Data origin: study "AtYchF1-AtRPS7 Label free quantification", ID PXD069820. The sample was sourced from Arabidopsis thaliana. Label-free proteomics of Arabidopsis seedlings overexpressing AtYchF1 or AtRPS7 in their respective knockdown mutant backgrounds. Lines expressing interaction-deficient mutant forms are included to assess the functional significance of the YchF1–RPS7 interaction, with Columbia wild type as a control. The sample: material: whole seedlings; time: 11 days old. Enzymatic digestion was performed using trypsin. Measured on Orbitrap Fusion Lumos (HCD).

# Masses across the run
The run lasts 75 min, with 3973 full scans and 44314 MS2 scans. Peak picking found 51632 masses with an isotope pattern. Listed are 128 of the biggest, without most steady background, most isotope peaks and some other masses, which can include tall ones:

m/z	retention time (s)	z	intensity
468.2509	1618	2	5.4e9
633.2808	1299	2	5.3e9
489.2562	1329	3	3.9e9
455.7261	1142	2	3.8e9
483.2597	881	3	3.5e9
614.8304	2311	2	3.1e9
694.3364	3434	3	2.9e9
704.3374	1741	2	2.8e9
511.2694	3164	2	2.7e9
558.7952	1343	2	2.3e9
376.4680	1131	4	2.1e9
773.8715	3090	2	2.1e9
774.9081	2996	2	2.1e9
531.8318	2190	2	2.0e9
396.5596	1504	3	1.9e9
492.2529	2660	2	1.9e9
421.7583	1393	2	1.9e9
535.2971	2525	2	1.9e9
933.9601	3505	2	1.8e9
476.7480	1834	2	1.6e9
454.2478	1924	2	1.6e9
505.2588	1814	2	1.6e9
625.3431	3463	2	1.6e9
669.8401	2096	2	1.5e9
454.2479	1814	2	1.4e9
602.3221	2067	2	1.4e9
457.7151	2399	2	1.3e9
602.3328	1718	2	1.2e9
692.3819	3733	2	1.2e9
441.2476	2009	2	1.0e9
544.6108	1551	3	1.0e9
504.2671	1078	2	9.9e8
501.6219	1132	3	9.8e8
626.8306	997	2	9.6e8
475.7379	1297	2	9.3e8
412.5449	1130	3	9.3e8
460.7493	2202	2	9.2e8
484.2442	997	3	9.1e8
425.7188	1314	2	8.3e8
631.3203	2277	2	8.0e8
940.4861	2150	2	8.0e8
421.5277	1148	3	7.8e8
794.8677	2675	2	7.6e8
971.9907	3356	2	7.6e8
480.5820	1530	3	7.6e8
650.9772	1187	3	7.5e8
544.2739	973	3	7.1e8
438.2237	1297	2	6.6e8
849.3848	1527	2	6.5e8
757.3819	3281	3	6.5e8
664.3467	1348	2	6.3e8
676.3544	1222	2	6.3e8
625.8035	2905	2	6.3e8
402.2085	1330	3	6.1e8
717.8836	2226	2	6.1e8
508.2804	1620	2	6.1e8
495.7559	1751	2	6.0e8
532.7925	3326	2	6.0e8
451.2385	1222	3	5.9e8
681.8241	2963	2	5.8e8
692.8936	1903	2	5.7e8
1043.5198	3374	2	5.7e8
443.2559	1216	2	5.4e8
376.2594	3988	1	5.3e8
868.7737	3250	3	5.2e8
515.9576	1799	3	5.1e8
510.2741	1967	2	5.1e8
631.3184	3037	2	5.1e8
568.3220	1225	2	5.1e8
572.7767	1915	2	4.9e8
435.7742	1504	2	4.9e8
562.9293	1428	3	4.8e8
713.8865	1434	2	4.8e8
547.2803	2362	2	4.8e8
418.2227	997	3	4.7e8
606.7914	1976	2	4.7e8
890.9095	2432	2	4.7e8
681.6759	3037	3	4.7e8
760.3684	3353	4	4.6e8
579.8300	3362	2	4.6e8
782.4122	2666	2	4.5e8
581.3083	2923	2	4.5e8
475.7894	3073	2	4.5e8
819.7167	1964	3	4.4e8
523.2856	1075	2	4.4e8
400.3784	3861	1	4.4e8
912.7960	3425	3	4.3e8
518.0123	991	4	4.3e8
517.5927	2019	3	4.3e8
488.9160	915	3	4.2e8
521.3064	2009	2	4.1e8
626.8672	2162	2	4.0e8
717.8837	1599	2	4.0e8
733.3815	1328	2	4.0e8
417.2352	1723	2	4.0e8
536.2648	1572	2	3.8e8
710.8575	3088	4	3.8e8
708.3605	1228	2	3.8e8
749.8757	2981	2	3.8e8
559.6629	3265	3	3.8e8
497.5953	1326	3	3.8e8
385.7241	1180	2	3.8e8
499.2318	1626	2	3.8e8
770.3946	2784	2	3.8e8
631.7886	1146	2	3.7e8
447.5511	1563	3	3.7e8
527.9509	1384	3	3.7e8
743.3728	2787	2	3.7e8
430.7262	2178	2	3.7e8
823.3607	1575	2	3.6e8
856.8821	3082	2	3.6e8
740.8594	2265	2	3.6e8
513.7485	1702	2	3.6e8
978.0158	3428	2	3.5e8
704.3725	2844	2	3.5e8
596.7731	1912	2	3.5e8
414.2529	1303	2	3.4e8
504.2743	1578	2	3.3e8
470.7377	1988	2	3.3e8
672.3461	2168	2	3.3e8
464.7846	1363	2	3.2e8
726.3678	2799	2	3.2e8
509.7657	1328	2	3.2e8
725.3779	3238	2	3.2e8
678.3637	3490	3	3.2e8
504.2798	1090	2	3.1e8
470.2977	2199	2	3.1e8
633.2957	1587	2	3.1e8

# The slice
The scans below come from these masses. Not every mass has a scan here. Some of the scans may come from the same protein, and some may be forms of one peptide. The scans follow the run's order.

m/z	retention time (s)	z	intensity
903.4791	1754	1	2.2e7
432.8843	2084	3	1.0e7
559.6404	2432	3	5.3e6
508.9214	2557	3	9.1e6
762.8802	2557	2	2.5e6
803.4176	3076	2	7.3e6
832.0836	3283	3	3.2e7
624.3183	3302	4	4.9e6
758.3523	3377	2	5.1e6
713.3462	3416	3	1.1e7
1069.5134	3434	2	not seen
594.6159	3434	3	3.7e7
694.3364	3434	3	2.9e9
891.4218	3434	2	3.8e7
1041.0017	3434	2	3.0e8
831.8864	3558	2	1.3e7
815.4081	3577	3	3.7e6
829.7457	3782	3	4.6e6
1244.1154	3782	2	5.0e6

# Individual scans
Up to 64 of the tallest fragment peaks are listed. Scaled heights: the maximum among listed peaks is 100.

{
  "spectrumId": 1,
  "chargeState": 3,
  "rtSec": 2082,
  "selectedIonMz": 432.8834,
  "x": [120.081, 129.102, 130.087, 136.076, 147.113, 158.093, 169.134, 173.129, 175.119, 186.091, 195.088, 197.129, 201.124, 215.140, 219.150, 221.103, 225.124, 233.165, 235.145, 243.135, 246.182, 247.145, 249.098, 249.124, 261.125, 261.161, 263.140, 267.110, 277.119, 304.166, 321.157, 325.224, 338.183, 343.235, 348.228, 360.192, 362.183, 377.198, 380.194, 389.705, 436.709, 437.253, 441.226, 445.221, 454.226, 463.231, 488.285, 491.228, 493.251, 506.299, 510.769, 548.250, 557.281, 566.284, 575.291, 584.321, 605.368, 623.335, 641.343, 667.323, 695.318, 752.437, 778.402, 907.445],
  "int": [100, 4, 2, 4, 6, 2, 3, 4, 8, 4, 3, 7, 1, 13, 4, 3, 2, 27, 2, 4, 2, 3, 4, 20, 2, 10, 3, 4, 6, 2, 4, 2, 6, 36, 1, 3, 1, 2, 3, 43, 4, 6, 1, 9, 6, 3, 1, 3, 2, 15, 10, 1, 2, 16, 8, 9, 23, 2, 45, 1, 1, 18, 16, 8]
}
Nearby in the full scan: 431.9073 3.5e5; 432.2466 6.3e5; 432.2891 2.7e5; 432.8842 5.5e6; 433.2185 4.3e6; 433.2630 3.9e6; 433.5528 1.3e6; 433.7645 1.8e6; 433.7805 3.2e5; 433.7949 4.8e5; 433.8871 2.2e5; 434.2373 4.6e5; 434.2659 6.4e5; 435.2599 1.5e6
Candidate peptides:
  FELEHGFVYR | 0.99
From: Ribulose bisphosphate carboxylase small subunit 2B, chloroplastic (RBCS-2B, P10797) (or a close relative)
Ions assigned: 175.119 is y1, 338.183 is y2, 437.253 is y3, 584.321 is y4, 641.343 is y5, 778.402 is y6, 389.705 is y6 2+, 907.445 is y7, 454.226 is y7 2+, 510.769 is y8 2+, 575.291 is y9 2+, 277.119 is b2, 158.093 is y1-NH3, 321.157 is y2-NH3, 445.221 is y7-H2O 2+, 566.284 is y9-H2O 2+, 695.318 is b6-H2O, 249.124 is a2, 195.088 is int HG, 215.140 is int EL-CO, 219.150 is int FV-CO, 225.124 is int EL-H2O, 235.145 is int VY-CO, 243.135 is int EL, 247.145 is int FV, 249.098 is int EH-H2O, 263.140 is int VY, 267.110 is int EH, 304.166 is int GFV, 362.183 is int LEH-H2O, 380.194 is int LEH, 441.226 is int HGFV, 120.081 is imm F, 136.076 is imm Y

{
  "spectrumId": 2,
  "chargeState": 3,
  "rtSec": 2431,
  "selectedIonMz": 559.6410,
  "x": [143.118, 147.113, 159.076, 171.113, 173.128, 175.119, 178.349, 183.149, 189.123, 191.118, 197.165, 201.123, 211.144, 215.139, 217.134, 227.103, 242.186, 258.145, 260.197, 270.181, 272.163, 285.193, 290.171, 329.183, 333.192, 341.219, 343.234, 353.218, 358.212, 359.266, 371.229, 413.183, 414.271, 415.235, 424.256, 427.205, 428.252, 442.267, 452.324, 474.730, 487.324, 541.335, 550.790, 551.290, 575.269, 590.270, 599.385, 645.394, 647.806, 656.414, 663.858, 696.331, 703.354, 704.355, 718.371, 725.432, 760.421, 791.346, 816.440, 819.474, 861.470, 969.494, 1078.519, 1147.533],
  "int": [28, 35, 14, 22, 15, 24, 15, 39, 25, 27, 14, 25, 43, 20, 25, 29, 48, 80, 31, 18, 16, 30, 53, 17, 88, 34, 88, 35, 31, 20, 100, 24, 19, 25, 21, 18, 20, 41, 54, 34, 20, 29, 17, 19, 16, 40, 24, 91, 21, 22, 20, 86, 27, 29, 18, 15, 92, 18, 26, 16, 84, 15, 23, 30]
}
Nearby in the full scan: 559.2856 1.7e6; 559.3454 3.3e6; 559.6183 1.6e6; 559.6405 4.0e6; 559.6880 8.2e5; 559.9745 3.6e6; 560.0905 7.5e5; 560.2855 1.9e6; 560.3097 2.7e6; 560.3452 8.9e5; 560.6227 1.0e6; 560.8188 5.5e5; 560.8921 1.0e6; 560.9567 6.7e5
Candidate peptides:
  KLPLFGC[+57.0215]TDSAQVLK | 0.99
From: Ribulose bisphosphate carboxylase small subunit 2B, chloroplastic (RBCS-2B, P10797) (or a close relative)
Ions assigned: 147.113 is y1, 260.197 is y2, 359.266 is y3, 487.324 is y4, 645.394 is y6, 760.421 is y7, 861.470 is y8, 1078.519 is y10, 718.371 is y13 2+, 242.186 is b2, 452.324 is b4, 656.414 is b6, 816.440 is b7, 541.335 is y5-NH3, 341.219 is int QVL, 358.212 is int PLF, 415.235 is int PLFG, 575.269 is int PLFGC[+57.0215]

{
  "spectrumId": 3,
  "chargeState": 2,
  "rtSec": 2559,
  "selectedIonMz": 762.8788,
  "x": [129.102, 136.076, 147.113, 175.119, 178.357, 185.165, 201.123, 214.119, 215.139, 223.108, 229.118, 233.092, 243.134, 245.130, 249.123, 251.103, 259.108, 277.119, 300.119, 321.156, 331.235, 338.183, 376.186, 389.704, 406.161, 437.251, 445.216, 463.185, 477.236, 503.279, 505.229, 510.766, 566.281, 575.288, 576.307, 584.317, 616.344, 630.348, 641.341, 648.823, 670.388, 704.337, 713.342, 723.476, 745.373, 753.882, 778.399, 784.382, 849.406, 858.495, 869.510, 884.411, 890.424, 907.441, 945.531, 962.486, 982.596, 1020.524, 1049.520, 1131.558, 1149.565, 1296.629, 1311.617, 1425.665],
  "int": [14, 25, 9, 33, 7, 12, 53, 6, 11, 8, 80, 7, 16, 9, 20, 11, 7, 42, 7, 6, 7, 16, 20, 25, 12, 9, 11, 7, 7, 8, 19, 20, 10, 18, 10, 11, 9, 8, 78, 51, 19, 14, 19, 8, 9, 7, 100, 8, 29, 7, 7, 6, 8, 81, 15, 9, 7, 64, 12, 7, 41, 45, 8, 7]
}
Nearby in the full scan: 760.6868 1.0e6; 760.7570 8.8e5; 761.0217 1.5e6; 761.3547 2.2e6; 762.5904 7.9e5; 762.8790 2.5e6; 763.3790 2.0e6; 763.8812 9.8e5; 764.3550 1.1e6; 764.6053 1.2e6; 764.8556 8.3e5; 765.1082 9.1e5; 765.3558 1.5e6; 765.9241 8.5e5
Compared with scan 1, this peptide measures about 228.11 Da heavier. Recurring here: that scan's y3, y4, y5, y6, y6 2+, y7, y8 2+ and y9 2+. Moved by the same mass: that scan's b2 to 505.229 (b4 here).
Candidate peptides:
  VEFELEHGFVYR | 0.99
From: Ribulose bisphosphate carboxylase small subunit 2B, chloroplastic (RBCS-2B, P10797) (or a close relative)
Ions assigned: 175.119 is y1, 338.183 is y2, 437.251 is y3, 584.317 is y4, 641.341 is y5, 778.399 is y6, 389.704 is y6 2+, 907.441 is y7, 1020.524 is y8, 510.766 is y8 2+, 1149.565 is y9, 575.288 is y9 2+, 1296.629 is y10, 648.823 is y10 2+, 713.342 is y11 2+, 229.118 is b2, 376.186 is b3, 505.229 is b4, 884.411 is b7, 321.156 is y2-NH3, 445.216 is y7-H2O 2+, 1131.558 is y9-H2O, 566.281 is y9-H2O 2+, 704.337 is y11-H2O 2+, 201.123 is a2, 477.236 is a4, 215.139 is int EL-CO, 243.134 is int EL, 249.123 is int EF-CO, 259.108 is int EF-H2O, 277.119 is int EF, 406.161 is int EFE, 136.076 is imm Y

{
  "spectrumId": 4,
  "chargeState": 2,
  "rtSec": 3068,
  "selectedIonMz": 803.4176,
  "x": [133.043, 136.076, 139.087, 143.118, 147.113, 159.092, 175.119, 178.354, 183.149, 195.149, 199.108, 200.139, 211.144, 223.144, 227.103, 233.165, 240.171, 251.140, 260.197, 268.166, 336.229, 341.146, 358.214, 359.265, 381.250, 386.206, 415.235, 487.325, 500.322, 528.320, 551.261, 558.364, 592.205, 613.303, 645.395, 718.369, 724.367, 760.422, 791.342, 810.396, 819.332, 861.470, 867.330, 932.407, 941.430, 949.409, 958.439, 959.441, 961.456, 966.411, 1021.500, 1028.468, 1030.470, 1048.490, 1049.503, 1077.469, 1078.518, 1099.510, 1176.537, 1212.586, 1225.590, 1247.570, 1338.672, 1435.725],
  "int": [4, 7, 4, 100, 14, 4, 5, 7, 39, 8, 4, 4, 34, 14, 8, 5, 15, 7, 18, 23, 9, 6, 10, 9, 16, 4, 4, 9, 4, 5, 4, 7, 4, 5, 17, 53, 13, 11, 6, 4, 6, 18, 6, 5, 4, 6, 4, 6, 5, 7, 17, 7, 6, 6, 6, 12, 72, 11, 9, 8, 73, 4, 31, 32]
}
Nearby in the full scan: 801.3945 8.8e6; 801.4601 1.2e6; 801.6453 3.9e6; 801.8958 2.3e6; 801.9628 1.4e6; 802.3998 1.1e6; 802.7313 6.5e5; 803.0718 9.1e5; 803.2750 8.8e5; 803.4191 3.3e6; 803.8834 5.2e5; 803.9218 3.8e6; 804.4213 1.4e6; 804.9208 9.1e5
Against scan 2, the neutral mass is about 71.08 Da lighter. The peaks in common include scan 2's y2, y3, y4, y6, y7, y8, y10 and y13 2+. Shifted by that mass: that scan's b4 to 381.250 (b3 here).
Candidate peptides:
  [+57.0215]-LPLFGC[+57.0215]TDSAQVLK | 0.75
From: Ribulose bisphosphate carboxylase small subunit 2B, chloroplastic (RBCS-2B, P10797) (or a close relative), if the peptide is right
Ions assigned: 147.113 is y1, 260.197 is y2, 359.265 is y3, 487.325 is y4, 558.364 is y5, 645.395 is y6, 760.422 is y7, 861.470 is y8, 1021.500 is y9, 1078.518 is y10, 1225.590 is y11, 613.303 is y11 2+, 1338.672 is y12, 1435.725 is y13, 718.369 is y13 2+, 268.166 is b2, 381.250 is b3, 528.320 is b4, 961.456 is b8, 1247.570 is b11, 1030.470 is b9-H2O, 143.118 is a1, 240.171 is a2, 500.322 is a4, 183.149 is int PL-CO, 211.144 is int PL, 358.214 is int PLF, 386.206 is int SAQV, 415.235 is int PLFG, 133.043 is imm C(cam)

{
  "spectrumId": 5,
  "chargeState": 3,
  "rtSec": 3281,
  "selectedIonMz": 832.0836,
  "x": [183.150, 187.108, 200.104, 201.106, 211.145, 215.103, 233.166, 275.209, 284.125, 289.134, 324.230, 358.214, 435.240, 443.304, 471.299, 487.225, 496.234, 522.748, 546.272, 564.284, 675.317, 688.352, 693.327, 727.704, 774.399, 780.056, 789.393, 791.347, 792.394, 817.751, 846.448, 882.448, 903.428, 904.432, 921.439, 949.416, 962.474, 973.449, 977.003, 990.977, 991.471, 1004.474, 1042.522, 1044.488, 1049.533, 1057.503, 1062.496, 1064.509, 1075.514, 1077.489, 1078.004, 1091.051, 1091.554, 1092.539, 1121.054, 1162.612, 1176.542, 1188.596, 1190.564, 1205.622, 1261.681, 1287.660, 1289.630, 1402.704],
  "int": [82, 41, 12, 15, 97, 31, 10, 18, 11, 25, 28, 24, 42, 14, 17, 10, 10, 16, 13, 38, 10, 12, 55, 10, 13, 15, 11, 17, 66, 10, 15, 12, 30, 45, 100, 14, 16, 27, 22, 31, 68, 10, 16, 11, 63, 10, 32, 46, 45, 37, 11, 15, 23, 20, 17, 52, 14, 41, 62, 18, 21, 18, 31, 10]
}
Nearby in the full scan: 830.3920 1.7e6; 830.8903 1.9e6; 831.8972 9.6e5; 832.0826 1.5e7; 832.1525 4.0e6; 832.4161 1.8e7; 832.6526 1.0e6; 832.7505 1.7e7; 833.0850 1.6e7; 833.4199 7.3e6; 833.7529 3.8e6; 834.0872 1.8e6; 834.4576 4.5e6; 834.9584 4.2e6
Candidate peptides:
  LPLFGC[+57.0215]TDSAQVLK[+43.0058]EVEEC[+57.0215]KK | 0.45
  [+43.0058]-LPLFGC[+57.0215]TDSAQVLKEVEEC[+57.0215]KK | 0.20
  PLLFGC[+57.0215]TDSAQVLK[+43.0058]EVEEC[+57.0215]KK | 0.15
From: Ribulose bisphosphate carboxylase small subunit 2B, chloroplastic (RBCS-2B, P10797) (or a close relative), if the peptide is right
Ions assigned, taking the likeliest candidate: 275.209 is y2, 435.240 is y3, 564.284 is y4, 693.327 is y5, 792.394 is y6, 921.439 is y7, 1092.539 is y8, 1205.622 is y9, 211.145 is b2, 324.230 is b3, 471.299 is b4, 688.352 is b6, 789.393 is b7, 904.432 is b8, 1062.496 is b10, 1190.564 is b11, 1289.630 is b12, 1402.704 is b13, 546.272 is y4-H2O, 675.317 is y5-H2O, 903.428 is y7-H2O, 1075.514 is y8-NH3, 1188.596 is y9-NH3, 1287.660 is y10-NH3, 973.449 is b9-H2O, 1044.488 is b10-H2O, 183.150 is a2, 443.304 is a4, 200.104 is int AQ, 289.134 is int C[+57.0215]K, 358.214 is int PLF

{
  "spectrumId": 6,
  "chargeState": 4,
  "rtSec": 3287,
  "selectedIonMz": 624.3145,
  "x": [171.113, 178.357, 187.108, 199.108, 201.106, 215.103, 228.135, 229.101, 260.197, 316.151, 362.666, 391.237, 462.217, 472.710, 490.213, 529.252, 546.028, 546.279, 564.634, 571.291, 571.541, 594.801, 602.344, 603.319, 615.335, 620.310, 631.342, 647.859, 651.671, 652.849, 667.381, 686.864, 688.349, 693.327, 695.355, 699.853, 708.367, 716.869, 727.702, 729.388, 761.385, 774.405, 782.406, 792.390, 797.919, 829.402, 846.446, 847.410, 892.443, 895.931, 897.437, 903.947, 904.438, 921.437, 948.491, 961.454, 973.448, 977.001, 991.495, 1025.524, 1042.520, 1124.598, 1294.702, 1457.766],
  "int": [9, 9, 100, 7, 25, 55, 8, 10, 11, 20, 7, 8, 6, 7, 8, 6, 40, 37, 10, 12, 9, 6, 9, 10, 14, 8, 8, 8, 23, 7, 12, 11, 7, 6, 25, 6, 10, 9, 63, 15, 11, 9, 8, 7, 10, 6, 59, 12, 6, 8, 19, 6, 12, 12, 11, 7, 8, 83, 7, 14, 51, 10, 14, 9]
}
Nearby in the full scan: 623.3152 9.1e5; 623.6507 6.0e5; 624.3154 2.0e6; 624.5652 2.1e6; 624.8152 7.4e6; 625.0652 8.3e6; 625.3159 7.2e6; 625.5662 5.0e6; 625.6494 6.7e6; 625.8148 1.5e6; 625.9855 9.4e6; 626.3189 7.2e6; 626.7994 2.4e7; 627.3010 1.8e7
Candidate peptides:
  LPLFGC[+57.0215]TDSAQVLK[+43.0058]EVEEC[+57.0215]KK | 0.35
From: Ribulose bisphosphate carboxylase small subunit 2B, chloroplastic (RBCS-2B, P10797) (or a close relative), if the peptide is right
Ions assigned: 693.327 is y5, 792.390 is y6, 921.437 is y7, 603.319 is y9 2+, 652.849 is y10 2+, 716.869 is y11 2+, 903.947 is y15 2+, 688.349 is b6, 904.438 is b8, 546.279 is y4-H2O, 594.801 is y9-NH3 2+, 708.367 is y11-NH3 2+, 973.448 is b9-H2O, 892.443 is b16-H2O 2+

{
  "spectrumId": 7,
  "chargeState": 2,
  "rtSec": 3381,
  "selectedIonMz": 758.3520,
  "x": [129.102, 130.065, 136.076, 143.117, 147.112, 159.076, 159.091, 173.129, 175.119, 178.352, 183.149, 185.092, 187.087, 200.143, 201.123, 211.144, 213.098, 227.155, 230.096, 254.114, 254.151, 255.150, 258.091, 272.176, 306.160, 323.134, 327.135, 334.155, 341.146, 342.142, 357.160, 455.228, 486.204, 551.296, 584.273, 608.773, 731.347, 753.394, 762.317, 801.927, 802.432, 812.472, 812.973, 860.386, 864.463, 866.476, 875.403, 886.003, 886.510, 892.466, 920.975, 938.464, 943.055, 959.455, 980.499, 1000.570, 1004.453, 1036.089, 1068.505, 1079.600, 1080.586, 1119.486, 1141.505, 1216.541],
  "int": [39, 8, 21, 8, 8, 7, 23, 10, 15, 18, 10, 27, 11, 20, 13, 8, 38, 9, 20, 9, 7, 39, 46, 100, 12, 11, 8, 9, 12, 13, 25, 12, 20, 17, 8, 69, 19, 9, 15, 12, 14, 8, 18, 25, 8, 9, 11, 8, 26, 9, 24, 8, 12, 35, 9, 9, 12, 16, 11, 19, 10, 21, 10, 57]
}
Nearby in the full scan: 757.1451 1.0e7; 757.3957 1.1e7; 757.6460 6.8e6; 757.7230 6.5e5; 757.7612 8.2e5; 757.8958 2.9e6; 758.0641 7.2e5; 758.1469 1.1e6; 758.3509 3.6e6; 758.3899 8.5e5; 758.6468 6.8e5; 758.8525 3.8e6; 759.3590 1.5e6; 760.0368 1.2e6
Candidate peptides:
  WIPC[+57.0215]VEFELEHG | 0.99
From: Ribulose bisphosphate carboxylase small subunit 2B, chloroplastic (RBCS-2B, P10797) (or a close relative)
Ions assigned: 213.098 is y2, 342.142 is y3, 455.228 is y4, 584.273 is y5, 731.347 is y6, 860.386 is y7, 959.455 is y8, 1119.486 is y9, 1216.541 is y10, 608.773 is y10 2+, 272.176 is a2, 357.160 is int PC[+57.0215]V, 486.204 is int PC[+57.0215]VE, 762.317 is int PC[+57.0215]VEFE, 159.091 is imm W

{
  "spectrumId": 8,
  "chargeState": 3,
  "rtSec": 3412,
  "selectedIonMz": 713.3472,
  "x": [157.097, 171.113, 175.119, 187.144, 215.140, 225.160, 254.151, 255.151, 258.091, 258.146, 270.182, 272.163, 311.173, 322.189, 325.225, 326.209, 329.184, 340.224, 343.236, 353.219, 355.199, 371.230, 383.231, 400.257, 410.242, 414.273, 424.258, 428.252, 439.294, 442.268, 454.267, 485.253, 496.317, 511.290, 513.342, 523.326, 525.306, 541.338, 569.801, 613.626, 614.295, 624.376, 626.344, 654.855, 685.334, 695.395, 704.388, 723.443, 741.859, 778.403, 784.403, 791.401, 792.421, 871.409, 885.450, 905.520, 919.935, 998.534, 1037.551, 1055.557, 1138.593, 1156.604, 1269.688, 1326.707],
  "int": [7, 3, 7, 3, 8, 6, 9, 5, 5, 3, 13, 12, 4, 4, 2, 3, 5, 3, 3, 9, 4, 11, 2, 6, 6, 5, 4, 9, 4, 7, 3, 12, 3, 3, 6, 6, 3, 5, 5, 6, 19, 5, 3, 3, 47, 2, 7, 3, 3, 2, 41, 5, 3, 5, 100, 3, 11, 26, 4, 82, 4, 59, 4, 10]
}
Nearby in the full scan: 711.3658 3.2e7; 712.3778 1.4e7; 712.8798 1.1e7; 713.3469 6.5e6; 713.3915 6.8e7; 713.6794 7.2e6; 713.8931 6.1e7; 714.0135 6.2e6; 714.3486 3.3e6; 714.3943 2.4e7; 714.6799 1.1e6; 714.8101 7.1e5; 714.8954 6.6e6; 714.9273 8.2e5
Candidate peptides:
  WIPC[+57.0215]VEFELE[+57.0215]HGFVYR | 0.15
  WIPC[+57.0215]VE[+57.0215]FELEHGFVYR | 0.10
  WIPC[+57.0215]VEFE[+57.0215]LEHGFVYR | 0.10
From: Ribulose bisphosphate carboxylase small subunit 2B, chloroplastic (RBCS-2B, P10797) (or a close relative), if the peptide is right
Ions assigned, taking the likeliest candidate: 175.119 is y1, 778.403 is y6, 741.859 is y11 2+, 871.409 is y13 2+, 919.935 is y14 2+, 613.626 is y14 3+

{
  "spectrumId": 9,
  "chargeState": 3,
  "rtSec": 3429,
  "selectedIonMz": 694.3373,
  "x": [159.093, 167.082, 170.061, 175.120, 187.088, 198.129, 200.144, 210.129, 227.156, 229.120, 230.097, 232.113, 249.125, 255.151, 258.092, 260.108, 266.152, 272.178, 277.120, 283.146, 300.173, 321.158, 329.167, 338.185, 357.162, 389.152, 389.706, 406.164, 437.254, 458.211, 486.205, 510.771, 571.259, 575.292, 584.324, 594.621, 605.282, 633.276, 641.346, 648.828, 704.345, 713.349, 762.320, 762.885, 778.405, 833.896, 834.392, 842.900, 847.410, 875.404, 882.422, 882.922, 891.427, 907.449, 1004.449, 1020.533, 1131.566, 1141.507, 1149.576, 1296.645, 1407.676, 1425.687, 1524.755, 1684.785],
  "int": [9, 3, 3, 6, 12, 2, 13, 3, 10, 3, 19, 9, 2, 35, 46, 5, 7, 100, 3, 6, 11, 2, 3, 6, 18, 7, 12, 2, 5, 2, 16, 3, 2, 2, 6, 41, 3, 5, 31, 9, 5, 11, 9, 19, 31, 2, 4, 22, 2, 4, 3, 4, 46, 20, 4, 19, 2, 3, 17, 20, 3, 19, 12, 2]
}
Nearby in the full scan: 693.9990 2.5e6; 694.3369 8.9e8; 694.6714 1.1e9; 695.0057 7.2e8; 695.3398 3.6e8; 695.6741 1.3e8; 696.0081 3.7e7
Against scan 3, this peptide measures about 556.25 Da heavier. Shared peaks include that scan's y7, y8, y8 2+, y9, y9 2+, y10, y10 2+ and y11 2+.
Candidate peptides:
  WIPC[+57.0215]VEFELEHGFVYR | 0.99
From: Ribulose bisphosphate carboxylase small subunit 2B, chloroplastic (RBCS-2B, P10797) (or a close relative)
Ions assigned: 175.120 is y1, 338.185 is y2, 437.254 is y3, 584.324 is y4, 641.346 is y5, 778.405 is y6, 389.706 is y6 2+, 907.449 is y7, 1020.533 is y8, 510.771 is y8 2+, 1149.576 is y9, 575.292 is y9 2+, 1296.645 is y10, 648.828 is y10 2+, 1425.687 is y11, 713.349 is y11 2+, 1524.755 is y12, 762.885 is y12 2+, 1684.785 is y13, 842.900 is y13 2+, 891.427 is y14 2+, 594.621 is y14 3+, 300.173 is b2, 321.158 is y2-NH3, 1131.566 is y9-H2O, 1407.676 is y11-H2O, 704.345 is y11-H2O 2+, 833.896 is y13-H2O 2+, 834.392 is y13-NH3 2+, 882.422 is y14-H2O 2+, 272.178 is a2, 229.120 is int VE, 230.097 is int PC[+57.0215]-CO, 232.113 is int C[+57.0215]V-CO, 249.125 is int EF-CO, 258.092 is int PC[+57.0215], 260.108 is int C[+57.0215]V, 277.120 is int EF, 357.162 is int PC[+57.0215]V, 389.152 is int C[+57.0215]VE, 406.164 is int EFE, 486.205 is int PC[+57.0215]VE, 633.276 is int PC[+57.0215]VEF, 762.320 is int PC[+57.0215]VEFE, 159.093 is imm W, 882.922 is y14-H2O 2+ isotope

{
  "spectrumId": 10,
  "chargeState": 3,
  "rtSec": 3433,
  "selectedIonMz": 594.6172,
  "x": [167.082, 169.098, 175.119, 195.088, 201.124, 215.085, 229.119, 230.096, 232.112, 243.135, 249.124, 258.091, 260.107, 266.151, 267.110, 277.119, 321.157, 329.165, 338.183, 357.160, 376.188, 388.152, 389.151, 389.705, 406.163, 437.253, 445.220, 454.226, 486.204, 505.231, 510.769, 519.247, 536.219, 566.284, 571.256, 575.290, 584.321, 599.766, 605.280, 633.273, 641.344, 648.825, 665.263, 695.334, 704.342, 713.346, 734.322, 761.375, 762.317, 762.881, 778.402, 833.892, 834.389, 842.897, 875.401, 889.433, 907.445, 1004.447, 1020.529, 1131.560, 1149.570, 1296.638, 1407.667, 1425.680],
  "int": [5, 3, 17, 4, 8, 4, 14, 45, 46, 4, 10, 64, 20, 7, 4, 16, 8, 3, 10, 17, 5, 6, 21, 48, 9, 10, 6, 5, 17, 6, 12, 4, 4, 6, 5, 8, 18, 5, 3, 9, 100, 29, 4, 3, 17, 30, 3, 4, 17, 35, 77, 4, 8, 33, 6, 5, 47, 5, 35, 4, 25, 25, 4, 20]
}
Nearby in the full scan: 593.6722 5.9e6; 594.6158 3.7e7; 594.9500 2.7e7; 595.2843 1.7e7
Compared with scan 3, the neutral mass is about 257.09 Da heavier. Shared peaks include scan 3's y7, y8, y8 2+, y9, y9 2+, y10, y10 2+ and y11 2+. Moved by the same mass: scan 3's b2 to 486.204 (b4 here), b3 to 633.273 (b5 here), b4 to 762.317 (b6 here).
Candidate peptides:
  PC[+57.0215]VEFELEHGFVYR | 0.99
From: Ribulose bisphosphate carboxylase small subunit 2B, chloroplastic (RBCS-2B, P10797) (or a close relative)
Ions assigned: 175.119 is y1, 338.183 is y2, 437.253 is y3, 584.321 is y4, 641.344 is y5, 778.402 is y6, 389.705 is y6 2+, 907.445 is y7, 454.226 is y7 2+, 1020.529 is y8, 510.769 is y8 2+, 1149.570 is y9, 575.290 is y9 2+, 1296.638 is y10, 648.825 is y10 2+, 1425.680 is y11, 713.346 is y11 2+, 762.881 is y12 2+, 842.897 is y13 2+, 258.091 is b2, 357.160 is b3, 486.204 is b4, 633.273 is b5, 762.317 is b6, 875.401 is b7, 1004.447 is b8, 571.256 is b9 2+, 599.766 is b10 2+, 321.157 is y2-NH3, 761.375 is y6-NH3, 889.433 is y7-H2O, 445.220 is y7-H2O 2+, 1131.560 is y9-H2O, 566.284 is y9-H2O 2+, 1407.667 is y11-H2O, 704.342 is y11-H2O 2+, 833.892 is y13-H2O 2+, 834.389 is y13-NH3 2+, 230.096 is a2, 329.165 is a3, 605.280 is a5, 734.322 is a6, 195.088 is int HG, 201.124 is int VE-CO, 229.119 is int VE, 232.112 is int C[+57.0215]V-CO, 243.135 is int EL, 249.124 is int EF-CO, 260.107 is int C[+57.0215]V, 267.110 is int EH, 277.119 is int EF, 376.188 is int VEF, 388.152 is int EFE-H2O, 389.151 is int C[+57.0215]VE, 406.163 is int EFE, 505.231 is int VEFE, 519.247 is int EFEL, 536.219 is int C[+57.0215]VEF

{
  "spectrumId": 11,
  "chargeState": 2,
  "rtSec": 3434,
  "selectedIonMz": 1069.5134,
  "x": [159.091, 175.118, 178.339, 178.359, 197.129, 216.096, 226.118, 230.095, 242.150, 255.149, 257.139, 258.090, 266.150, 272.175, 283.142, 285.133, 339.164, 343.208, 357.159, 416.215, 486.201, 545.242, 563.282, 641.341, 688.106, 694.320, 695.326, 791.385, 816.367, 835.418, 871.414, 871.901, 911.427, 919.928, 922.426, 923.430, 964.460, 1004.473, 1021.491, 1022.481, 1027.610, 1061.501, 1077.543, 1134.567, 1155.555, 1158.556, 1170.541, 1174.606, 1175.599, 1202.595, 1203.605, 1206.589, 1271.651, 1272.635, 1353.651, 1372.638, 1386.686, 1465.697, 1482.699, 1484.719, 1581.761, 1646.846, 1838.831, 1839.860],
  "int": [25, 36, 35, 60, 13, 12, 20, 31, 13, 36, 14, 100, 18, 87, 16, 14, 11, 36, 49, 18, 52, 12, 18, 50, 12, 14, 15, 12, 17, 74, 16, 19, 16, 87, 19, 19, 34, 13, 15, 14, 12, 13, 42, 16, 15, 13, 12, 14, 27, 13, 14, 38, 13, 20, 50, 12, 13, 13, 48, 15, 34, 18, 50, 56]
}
Relative to scan 9, this peptide measures about 57.02 Da heavier. Shared peaks include scan 9's y1 and y5. Moved by the same mass: scan 9's y6 to 835.418, y7 to 964.460, y8 to 1077.543, y9 to 1206.589, y10 to 1353.651.
Candidate peptides:
  WIPC[+57.0215]VEFELEH[+57.0215]GFVYR | 0.75
From: Ribulose bisphosphate carboxylase small subunit 2B, chloroplastic (RBCS-2B, P10797) (or a close relative), if the peptide is right
Ions assigned: 175.118 is y1, 641.341 is y5, 835.418 is y6, 964.460 is y7, 1077.543 is y8, 1206.589 is y9, 1353.651 is y10, 1482.699 is y11, 1581.761 is y12, 791.385 is y12 2+, 1838.831 is y14, 919.928 is y14 2+, 272.175 is a2, 230.095 is int PC[+57.0215]-CO, 258.090 is int PC[+57.0215], 357.159 is int PC[+57.0215]V, 486.201 is int PC[+57.0215]VE, 159.091 is imm W

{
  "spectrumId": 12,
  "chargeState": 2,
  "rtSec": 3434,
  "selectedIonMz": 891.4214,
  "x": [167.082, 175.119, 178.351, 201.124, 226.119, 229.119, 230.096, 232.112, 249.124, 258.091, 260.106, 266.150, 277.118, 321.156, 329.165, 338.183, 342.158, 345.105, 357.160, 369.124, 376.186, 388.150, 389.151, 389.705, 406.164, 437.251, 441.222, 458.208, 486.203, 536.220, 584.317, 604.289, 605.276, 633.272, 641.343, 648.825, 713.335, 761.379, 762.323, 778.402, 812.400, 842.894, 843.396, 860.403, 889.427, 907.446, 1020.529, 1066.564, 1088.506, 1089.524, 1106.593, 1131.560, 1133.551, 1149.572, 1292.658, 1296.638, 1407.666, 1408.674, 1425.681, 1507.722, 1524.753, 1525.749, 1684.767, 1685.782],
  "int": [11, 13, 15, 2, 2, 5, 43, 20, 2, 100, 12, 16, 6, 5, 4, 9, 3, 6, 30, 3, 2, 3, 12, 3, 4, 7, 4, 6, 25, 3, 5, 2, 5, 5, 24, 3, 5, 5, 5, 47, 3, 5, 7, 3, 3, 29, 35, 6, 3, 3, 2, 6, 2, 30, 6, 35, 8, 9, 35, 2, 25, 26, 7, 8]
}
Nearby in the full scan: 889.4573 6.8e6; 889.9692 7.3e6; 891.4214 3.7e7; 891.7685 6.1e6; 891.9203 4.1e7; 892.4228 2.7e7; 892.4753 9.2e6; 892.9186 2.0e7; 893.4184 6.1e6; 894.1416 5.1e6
The same neutral mass as scan 10, in a different charge state and at about the same time. The peaks in common include that scan's y6, y7, y8, y9, y10, y10 2+, y11 and y13 2+.
Candidate peptides:
  PC[+57.0215]VEFELEHGFVYR | 0.99
From: Ribulose bisphosphate carboxylase small subunit 2B, chloroplastic (RBCS-2B, P10797) (or a close relative)
Ions assigned: 175.119 is y1, 338.183 is y2, 437.251 is y3, 584.317 is y4, 641.343 is y5, 778.402 is y6, 907.446 is y7, 1020.529 is y8, 1149.572 is y9, 1296.638 is y10, 648.825 is y10 2+, 1425.681 is y11, 1524.753 is y12, 842.894 is y13 2+, 258.091 is b2, 357.160 is b3, 486.203 is b4, 633.272 is b5, 321.156 is y2-NH3, 761.379 is y6-NH3, 889.427 is y7-H2O, 1131.560 is y9-H2O, 1407.666 is y11-H2O, 1507.722 is y12-NH3, 230.096 is a2, 329.165 is a3, 458.208 is a4, 605.276 is a5, 201.124 is int VE-CO, 229.119 is int VE, 232.112 is int C[+57.0215]V-CO, 249.124 is int EF-CO, 260.106 is int C[+57.0215]V, 277.118 is int EF, 342.158 is int HGF, 376.186 is int VEF, 388.150 is int EFE-H2O, 389.151 is int C[+57.0215]VE, 406.164 is int EFE, 441.222 is int HGFV, 536.220 is int C[+57.0215]VEF, 843.396 is y13 2+ isotope, 1408.674 is y11-H2O isotope, 1525.749 is y12 isotope

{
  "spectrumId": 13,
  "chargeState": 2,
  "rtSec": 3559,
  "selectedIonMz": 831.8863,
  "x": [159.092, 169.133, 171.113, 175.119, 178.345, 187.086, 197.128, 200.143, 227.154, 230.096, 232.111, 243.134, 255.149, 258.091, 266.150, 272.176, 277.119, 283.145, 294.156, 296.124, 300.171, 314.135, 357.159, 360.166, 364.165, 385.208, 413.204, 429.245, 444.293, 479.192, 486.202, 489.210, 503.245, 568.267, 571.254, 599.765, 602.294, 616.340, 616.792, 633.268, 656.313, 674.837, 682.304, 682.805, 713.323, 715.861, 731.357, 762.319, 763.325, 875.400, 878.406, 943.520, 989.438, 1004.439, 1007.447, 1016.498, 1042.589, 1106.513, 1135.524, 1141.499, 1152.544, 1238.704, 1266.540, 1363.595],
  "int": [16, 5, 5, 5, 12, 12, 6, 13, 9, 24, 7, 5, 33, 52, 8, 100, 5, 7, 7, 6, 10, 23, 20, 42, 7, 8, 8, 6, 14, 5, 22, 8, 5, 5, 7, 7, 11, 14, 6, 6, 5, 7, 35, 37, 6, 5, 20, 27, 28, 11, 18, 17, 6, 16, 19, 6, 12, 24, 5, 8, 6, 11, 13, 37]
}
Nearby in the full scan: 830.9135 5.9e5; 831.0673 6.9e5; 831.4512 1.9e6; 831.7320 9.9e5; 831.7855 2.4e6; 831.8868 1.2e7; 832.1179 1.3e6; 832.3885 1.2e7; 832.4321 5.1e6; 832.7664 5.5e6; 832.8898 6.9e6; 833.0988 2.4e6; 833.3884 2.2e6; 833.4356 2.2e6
Relative to scan 7, this peptide measures about 147.07 Da heavier. Moved by the same mass: scan 7's y2 to 360.166 (y3 here), y3 to 489.210 (y4 here), y4 to 602.294 (y5 here), y6 to 878.406 (y7 here), y7 to 1007.447 (y8 here).
Candidate peptides:
  WIPC[+57.0215]VEFELEHGF | 0.99
From: Ribulose bisphosphate carboxylase small subunit 2B, chloroplastic (RBCS-2B, P10797) (or a close relative)
Ions assigned: 360.166 is y3, 489.210 is y4, 602.294 is y5, 878.406 is y7, 1007.447 is y8, 1106.513 is y9, 1266.540 is y10, 1363.595 is y11, 682.304 is y11 2+, 300.171 is b2, 713.323 is y6-H2O, 989.438 is y8-H2O, 272.176 is a2, 357.159 is int PC[+57.0215]V, 486.202 is int PC[+57.0215]VE, 633.268 is int PC[+57.0215]VEF, 159.092 is imm W, 682.805 is y11 2+ isotope

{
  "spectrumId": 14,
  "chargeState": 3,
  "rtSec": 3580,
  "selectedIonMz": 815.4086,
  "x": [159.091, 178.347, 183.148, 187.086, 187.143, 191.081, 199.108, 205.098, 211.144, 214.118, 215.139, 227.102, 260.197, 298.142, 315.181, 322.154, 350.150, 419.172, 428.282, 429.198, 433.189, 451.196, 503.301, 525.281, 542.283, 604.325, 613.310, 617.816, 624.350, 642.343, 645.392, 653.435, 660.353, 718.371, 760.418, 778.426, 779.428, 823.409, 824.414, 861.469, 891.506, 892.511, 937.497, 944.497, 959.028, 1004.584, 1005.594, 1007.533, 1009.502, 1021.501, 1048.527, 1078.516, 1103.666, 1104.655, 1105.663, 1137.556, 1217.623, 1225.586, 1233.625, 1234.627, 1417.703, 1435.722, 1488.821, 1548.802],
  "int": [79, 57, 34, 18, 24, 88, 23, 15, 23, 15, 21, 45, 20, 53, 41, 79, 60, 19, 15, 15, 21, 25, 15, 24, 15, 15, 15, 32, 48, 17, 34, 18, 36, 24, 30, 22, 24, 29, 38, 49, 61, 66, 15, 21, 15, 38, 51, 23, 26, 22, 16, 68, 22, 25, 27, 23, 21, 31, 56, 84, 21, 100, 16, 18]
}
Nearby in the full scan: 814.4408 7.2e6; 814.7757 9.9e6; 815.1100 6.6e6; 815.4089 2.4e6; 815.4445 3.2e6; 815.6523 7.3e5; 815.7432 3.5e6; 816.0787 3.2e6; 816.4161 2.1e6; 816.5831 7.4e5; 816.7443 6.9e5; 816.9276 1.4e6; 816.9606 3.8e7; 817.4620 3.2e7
Relative to scan 2, this peptide measures about 767.30 Da heavier. The peaks in common include that scan's y2, y6, y7, y8, y10 and y13 2+. Moved by the same mass: that scan's b2 to 1009.502 (b7 here).
Candidate peptides:
  YWTMWKLPLFGC[+57.0215]TDSAQVLK | 0.99
From: Ribulose bisphosphate carboxylase small subunit 2B, chloroplastic (RBCS-2B, P10797) (or a close relative)
Ions assigned: 260.197 is y2, 645.392 is y6, 760.418 is y7, 861.469 is y8, 1021.501 is y9, 1078.516 is y10, 1225.586 is y11, 1435.722 is y13, 718.371 is y13 2+, 1548.802 is y14, 350.150 is b2, 451.196 is b3, 1009.502 is b7, 1417.703 is y13-H2O, 433.189 is b3-H2O, 322.154 is a2, 419.172 is int WTM, 159.091 is imm W

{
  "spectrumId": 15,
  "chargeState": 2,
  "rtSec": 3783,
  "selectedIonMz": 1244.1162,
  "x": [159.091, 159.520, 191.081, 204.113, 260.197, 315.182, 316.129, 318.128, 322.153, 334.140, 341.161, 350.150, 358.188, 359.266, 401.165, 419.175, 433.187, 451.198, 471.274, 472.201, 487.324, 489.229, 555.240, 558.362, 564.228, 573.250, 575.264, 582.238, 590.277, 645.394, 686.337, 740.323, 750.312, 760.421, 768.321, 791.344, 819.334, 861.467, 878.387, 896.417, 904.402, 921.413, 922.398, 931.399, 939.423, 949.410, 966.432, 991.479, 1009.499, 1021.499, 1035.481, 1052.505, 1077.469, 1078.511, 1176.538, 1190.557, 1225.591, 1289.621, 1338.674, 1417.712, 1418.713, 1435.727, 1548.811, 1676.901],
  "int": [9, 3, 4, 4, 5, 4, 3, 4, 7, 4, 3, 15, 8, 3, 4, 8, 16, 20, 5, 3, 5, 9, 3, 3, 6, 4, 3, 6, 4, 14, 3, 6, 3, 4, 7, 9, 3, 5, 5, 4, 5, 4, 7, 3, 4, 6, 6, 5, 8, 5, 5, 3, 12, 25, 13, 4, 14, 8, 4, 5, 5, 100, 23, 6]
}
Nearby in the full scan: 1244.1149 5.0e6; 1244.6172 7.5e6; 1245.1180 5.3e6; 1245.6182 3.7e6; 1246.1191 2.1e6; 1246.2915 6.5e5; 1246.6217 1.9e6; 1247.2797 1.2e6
Against scan 14, this peptide measures about 43.01 Da heavier. The peaks in common include that scan's y6, y7, y8, y9, y10, y11, y13 and y14. Shifted by that mass: scan 14's b7 to 1052.505.
Candidate peptides:
  YWTMWK[+43.0058]LPLFGC[+57.0215]TDSAQVLK | 0.90
From: Ribulose bisphosphate carboxylase small subunit 2B, chloroplastic (RBCS-2B, P10797) (or a close relative)
Ions assigned: 260.197 is y2, 359.266 is y3, 487.324 is y4, 558.362 is y5, 645.394 is y6, 760.421 is y7, 861.467 is y8, 1021.499 is y9, 1078.511 is y10, 1225.591 is y11, 1338.674 is y12, 1435.727 is y13, 1548.811 is y14, 350.150 is b2, 451.198 is b3, 582.238 is b4, 768.321 is b5, 939.423 is b6, 1052.505 is b7, 1417.712 is y13-H2O, 433.187 is b3-H2O, 564.228 is b4-H2O, 750.312 is b5-H2O, 921.413 is b6-H2O, 922.398 is b6-NH3, 1035.481 is b7-NH3, 322.153 is a2, 740.323 is a5, 318.128 is int MW, 358.188 is int WK[+43.0058], 401.165 is int WTM-H2O, 419.175 is int WTM, 471.274 is int WK[+43.0058]L, 489.229 is int MWK[+43.0058], 575.264 is int PLFGC[+57.0215], 590.277 is int TMWK[+43.0058], 159.091 is imm W, 1418.713 is y13-H2O isotope

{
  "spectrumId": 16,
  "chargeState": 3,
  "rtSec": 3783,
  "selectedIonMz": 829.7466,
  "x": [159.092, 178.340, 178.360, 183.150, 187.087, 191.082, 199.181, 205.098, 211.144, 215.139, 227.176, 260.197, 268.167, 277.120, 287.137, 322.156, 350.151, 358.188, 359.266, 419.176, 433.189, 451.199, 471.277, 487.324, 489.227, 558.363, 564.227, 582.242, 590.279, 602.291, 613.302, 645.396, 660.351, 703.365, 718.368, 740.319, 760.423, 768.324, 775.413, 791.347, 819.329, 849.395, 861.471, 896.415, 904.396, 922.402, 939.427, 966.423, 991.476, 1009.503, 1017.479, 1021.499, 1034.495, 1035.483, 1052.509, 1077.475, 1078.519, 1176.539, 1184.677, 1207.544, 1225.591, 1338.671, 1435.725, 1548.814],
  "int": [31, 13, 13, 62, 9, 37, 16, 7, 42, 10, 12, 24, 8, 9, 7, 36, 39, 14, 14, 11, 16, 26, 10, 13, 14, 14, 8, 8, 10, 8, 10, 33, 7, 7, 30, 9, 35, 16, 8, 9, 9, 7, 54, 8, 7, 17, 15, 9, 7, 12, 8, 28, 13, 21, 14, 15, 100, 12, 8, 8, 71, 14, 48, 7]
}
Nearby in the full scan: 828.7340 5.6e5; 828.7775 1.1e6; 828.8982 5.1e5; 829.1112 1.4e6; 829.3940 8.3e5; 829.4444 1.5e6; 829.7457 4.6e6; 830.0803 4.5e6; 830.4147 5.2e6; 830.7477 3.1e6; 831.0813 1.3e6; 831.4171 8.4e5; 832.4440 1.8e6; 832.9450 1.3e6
The same neutral mass as scan 15, at another charge and at about the same time. Shared peaks include that scan's y7, y8, y9, y10, y11, y12, y13 and y14.
Candidate peptides:
  YWTMWK[+43.0058]LPLFGC[+57.0215]TDSAQVLK | 0.90
From: Ribulose bisphosphate carboxylase small subunit 2B, chloroplastic (RBCS-2B, P10797) (or a close relative)
Ions assigned: 260.197 is y2, 359.266 is y3, 487.324 is y4, 558.363 is y5, 645.396 is y6, 760.423 is y7, 861.471 is y8, 1021.499 is y9, 1078.519 is y10, 1225.591 is y11, 613.302 is y11 2+, 1338.671 is y12, 1435.725 is y13, 718.368 is y13 2+, 1548.814 is y14, 350.151 is b2, 451.199 is b3, 582.242 is b4, 768.324 is b5, 939.427 is b6, 1052.509 is b7, 433.189 is b3-H2O, 564.227 is b4-H2O, 922.402 is b6-NH3, 1034.495 is b7-H2O, 1035.483 is b7-NH3, 322.156 is a2, 183.150 is int LP-CO, 205.098 is int FG, 211.144 is int LP, 287.137 is int SAQ, 358.188 is int WK[+43.0058], 419.176 is int WTM, 489.227 is int MWK[+43.0058], 590.279 is int TMWK[+43.0058], 159.092 is imm W

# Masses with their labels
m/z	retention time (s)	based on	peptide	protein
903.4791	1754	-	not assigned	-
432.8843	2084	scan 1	FELEHGFVYR	RBCS-2B (or a close relative)
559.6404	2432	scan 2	KLPLFGC[+57.0215]TDSAQVLK	RBCS-2B (or a close relative)
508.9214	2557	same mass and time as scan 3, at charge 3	VEFELEHGFVYR	RBCS-2B (or a close relative)
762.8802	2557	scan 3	VEFELEHGFVYR	RBCS-2B (or a close relative)
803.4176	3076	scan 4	[+57.0215]-LPLFGC[+57.0215]TDSAQVLK (uncertain)	RBCS-2B (or a close relative), if the peptide is right
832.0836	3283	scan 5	LPLFGC[+57.0215]TDSAQVLK[+43.0058]EVEEC[+57.0215]KK (only a guess)	RBCS-2B (or a close relative), if the peptide is right
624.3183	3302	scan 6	LPLFGC[+57.0215]TDSAQVLK[+43.0058]EVEEC[+57.0215]KK (only a guess)	RBCS-2B (or a close relative), if the peptide is right
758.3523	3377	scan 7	WIPC[+57.0215]VEFELEHG	RBCS-2B (or a close relative)
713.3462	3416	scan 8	WIPC[+57.0215]VEFELE[+57.0215]HGFVYR (only a guess)	RBCS-2B (or a close relative), if the peptide is right
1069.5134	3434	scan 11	WIPC[+57.0215]VEFELEH[+57.0215]GFVYR (uncertain)	RBCS-2B (or a close relative), if the peptide is right
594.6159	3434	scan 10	PC[+57.0215]VEFELEHGFVYR	RBCS-2B (or a close relative)
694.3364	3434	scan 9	WIPC[+57.0215]VEFELEHGFVYR	RBCS-2B (or a close relative)
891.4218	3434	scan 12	PC[+57.0215]VEFELEHGFVYR	RBCS-2B (or a close relative)
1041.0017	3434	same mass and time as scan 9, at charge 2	WIPC[+57.0215]VEFELEHGFVYR	RBCS-2B (or a close relative)
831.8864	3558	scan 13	WIPC[+57.0215]VEFELEHGF	RBCS-2B (or a close relative)
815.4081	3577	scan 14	YWTMWKLPLFGC[+57.0215]TDSAQVLK	RBCS-2B (or a close relative)
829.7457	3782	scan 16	YWTMWK[+43.0058]LPLFGC[+57.0215]TDSAQVLK	RBCS-2B (or a close relative)
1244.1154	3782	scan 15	YWTMWK[+43.0058]LPLFGC[+57.0215]TDSAQVLK	RBCS-2B (or a close relative)

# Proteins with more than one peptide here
- Scans 1, 2, 3, 7, 9, 10, 12, 13, 14, 15 and 16: 8 peptides of Ribulose bisphosphate carboxylase small subunit 2B, chloroplastic (RBCS-2B, P10797). These scans cover residues 93-108 and 121-140 of its 181 residues. Each could also come from a close relative. Scans 4, 5, 6, 8 and 11 may belong here too.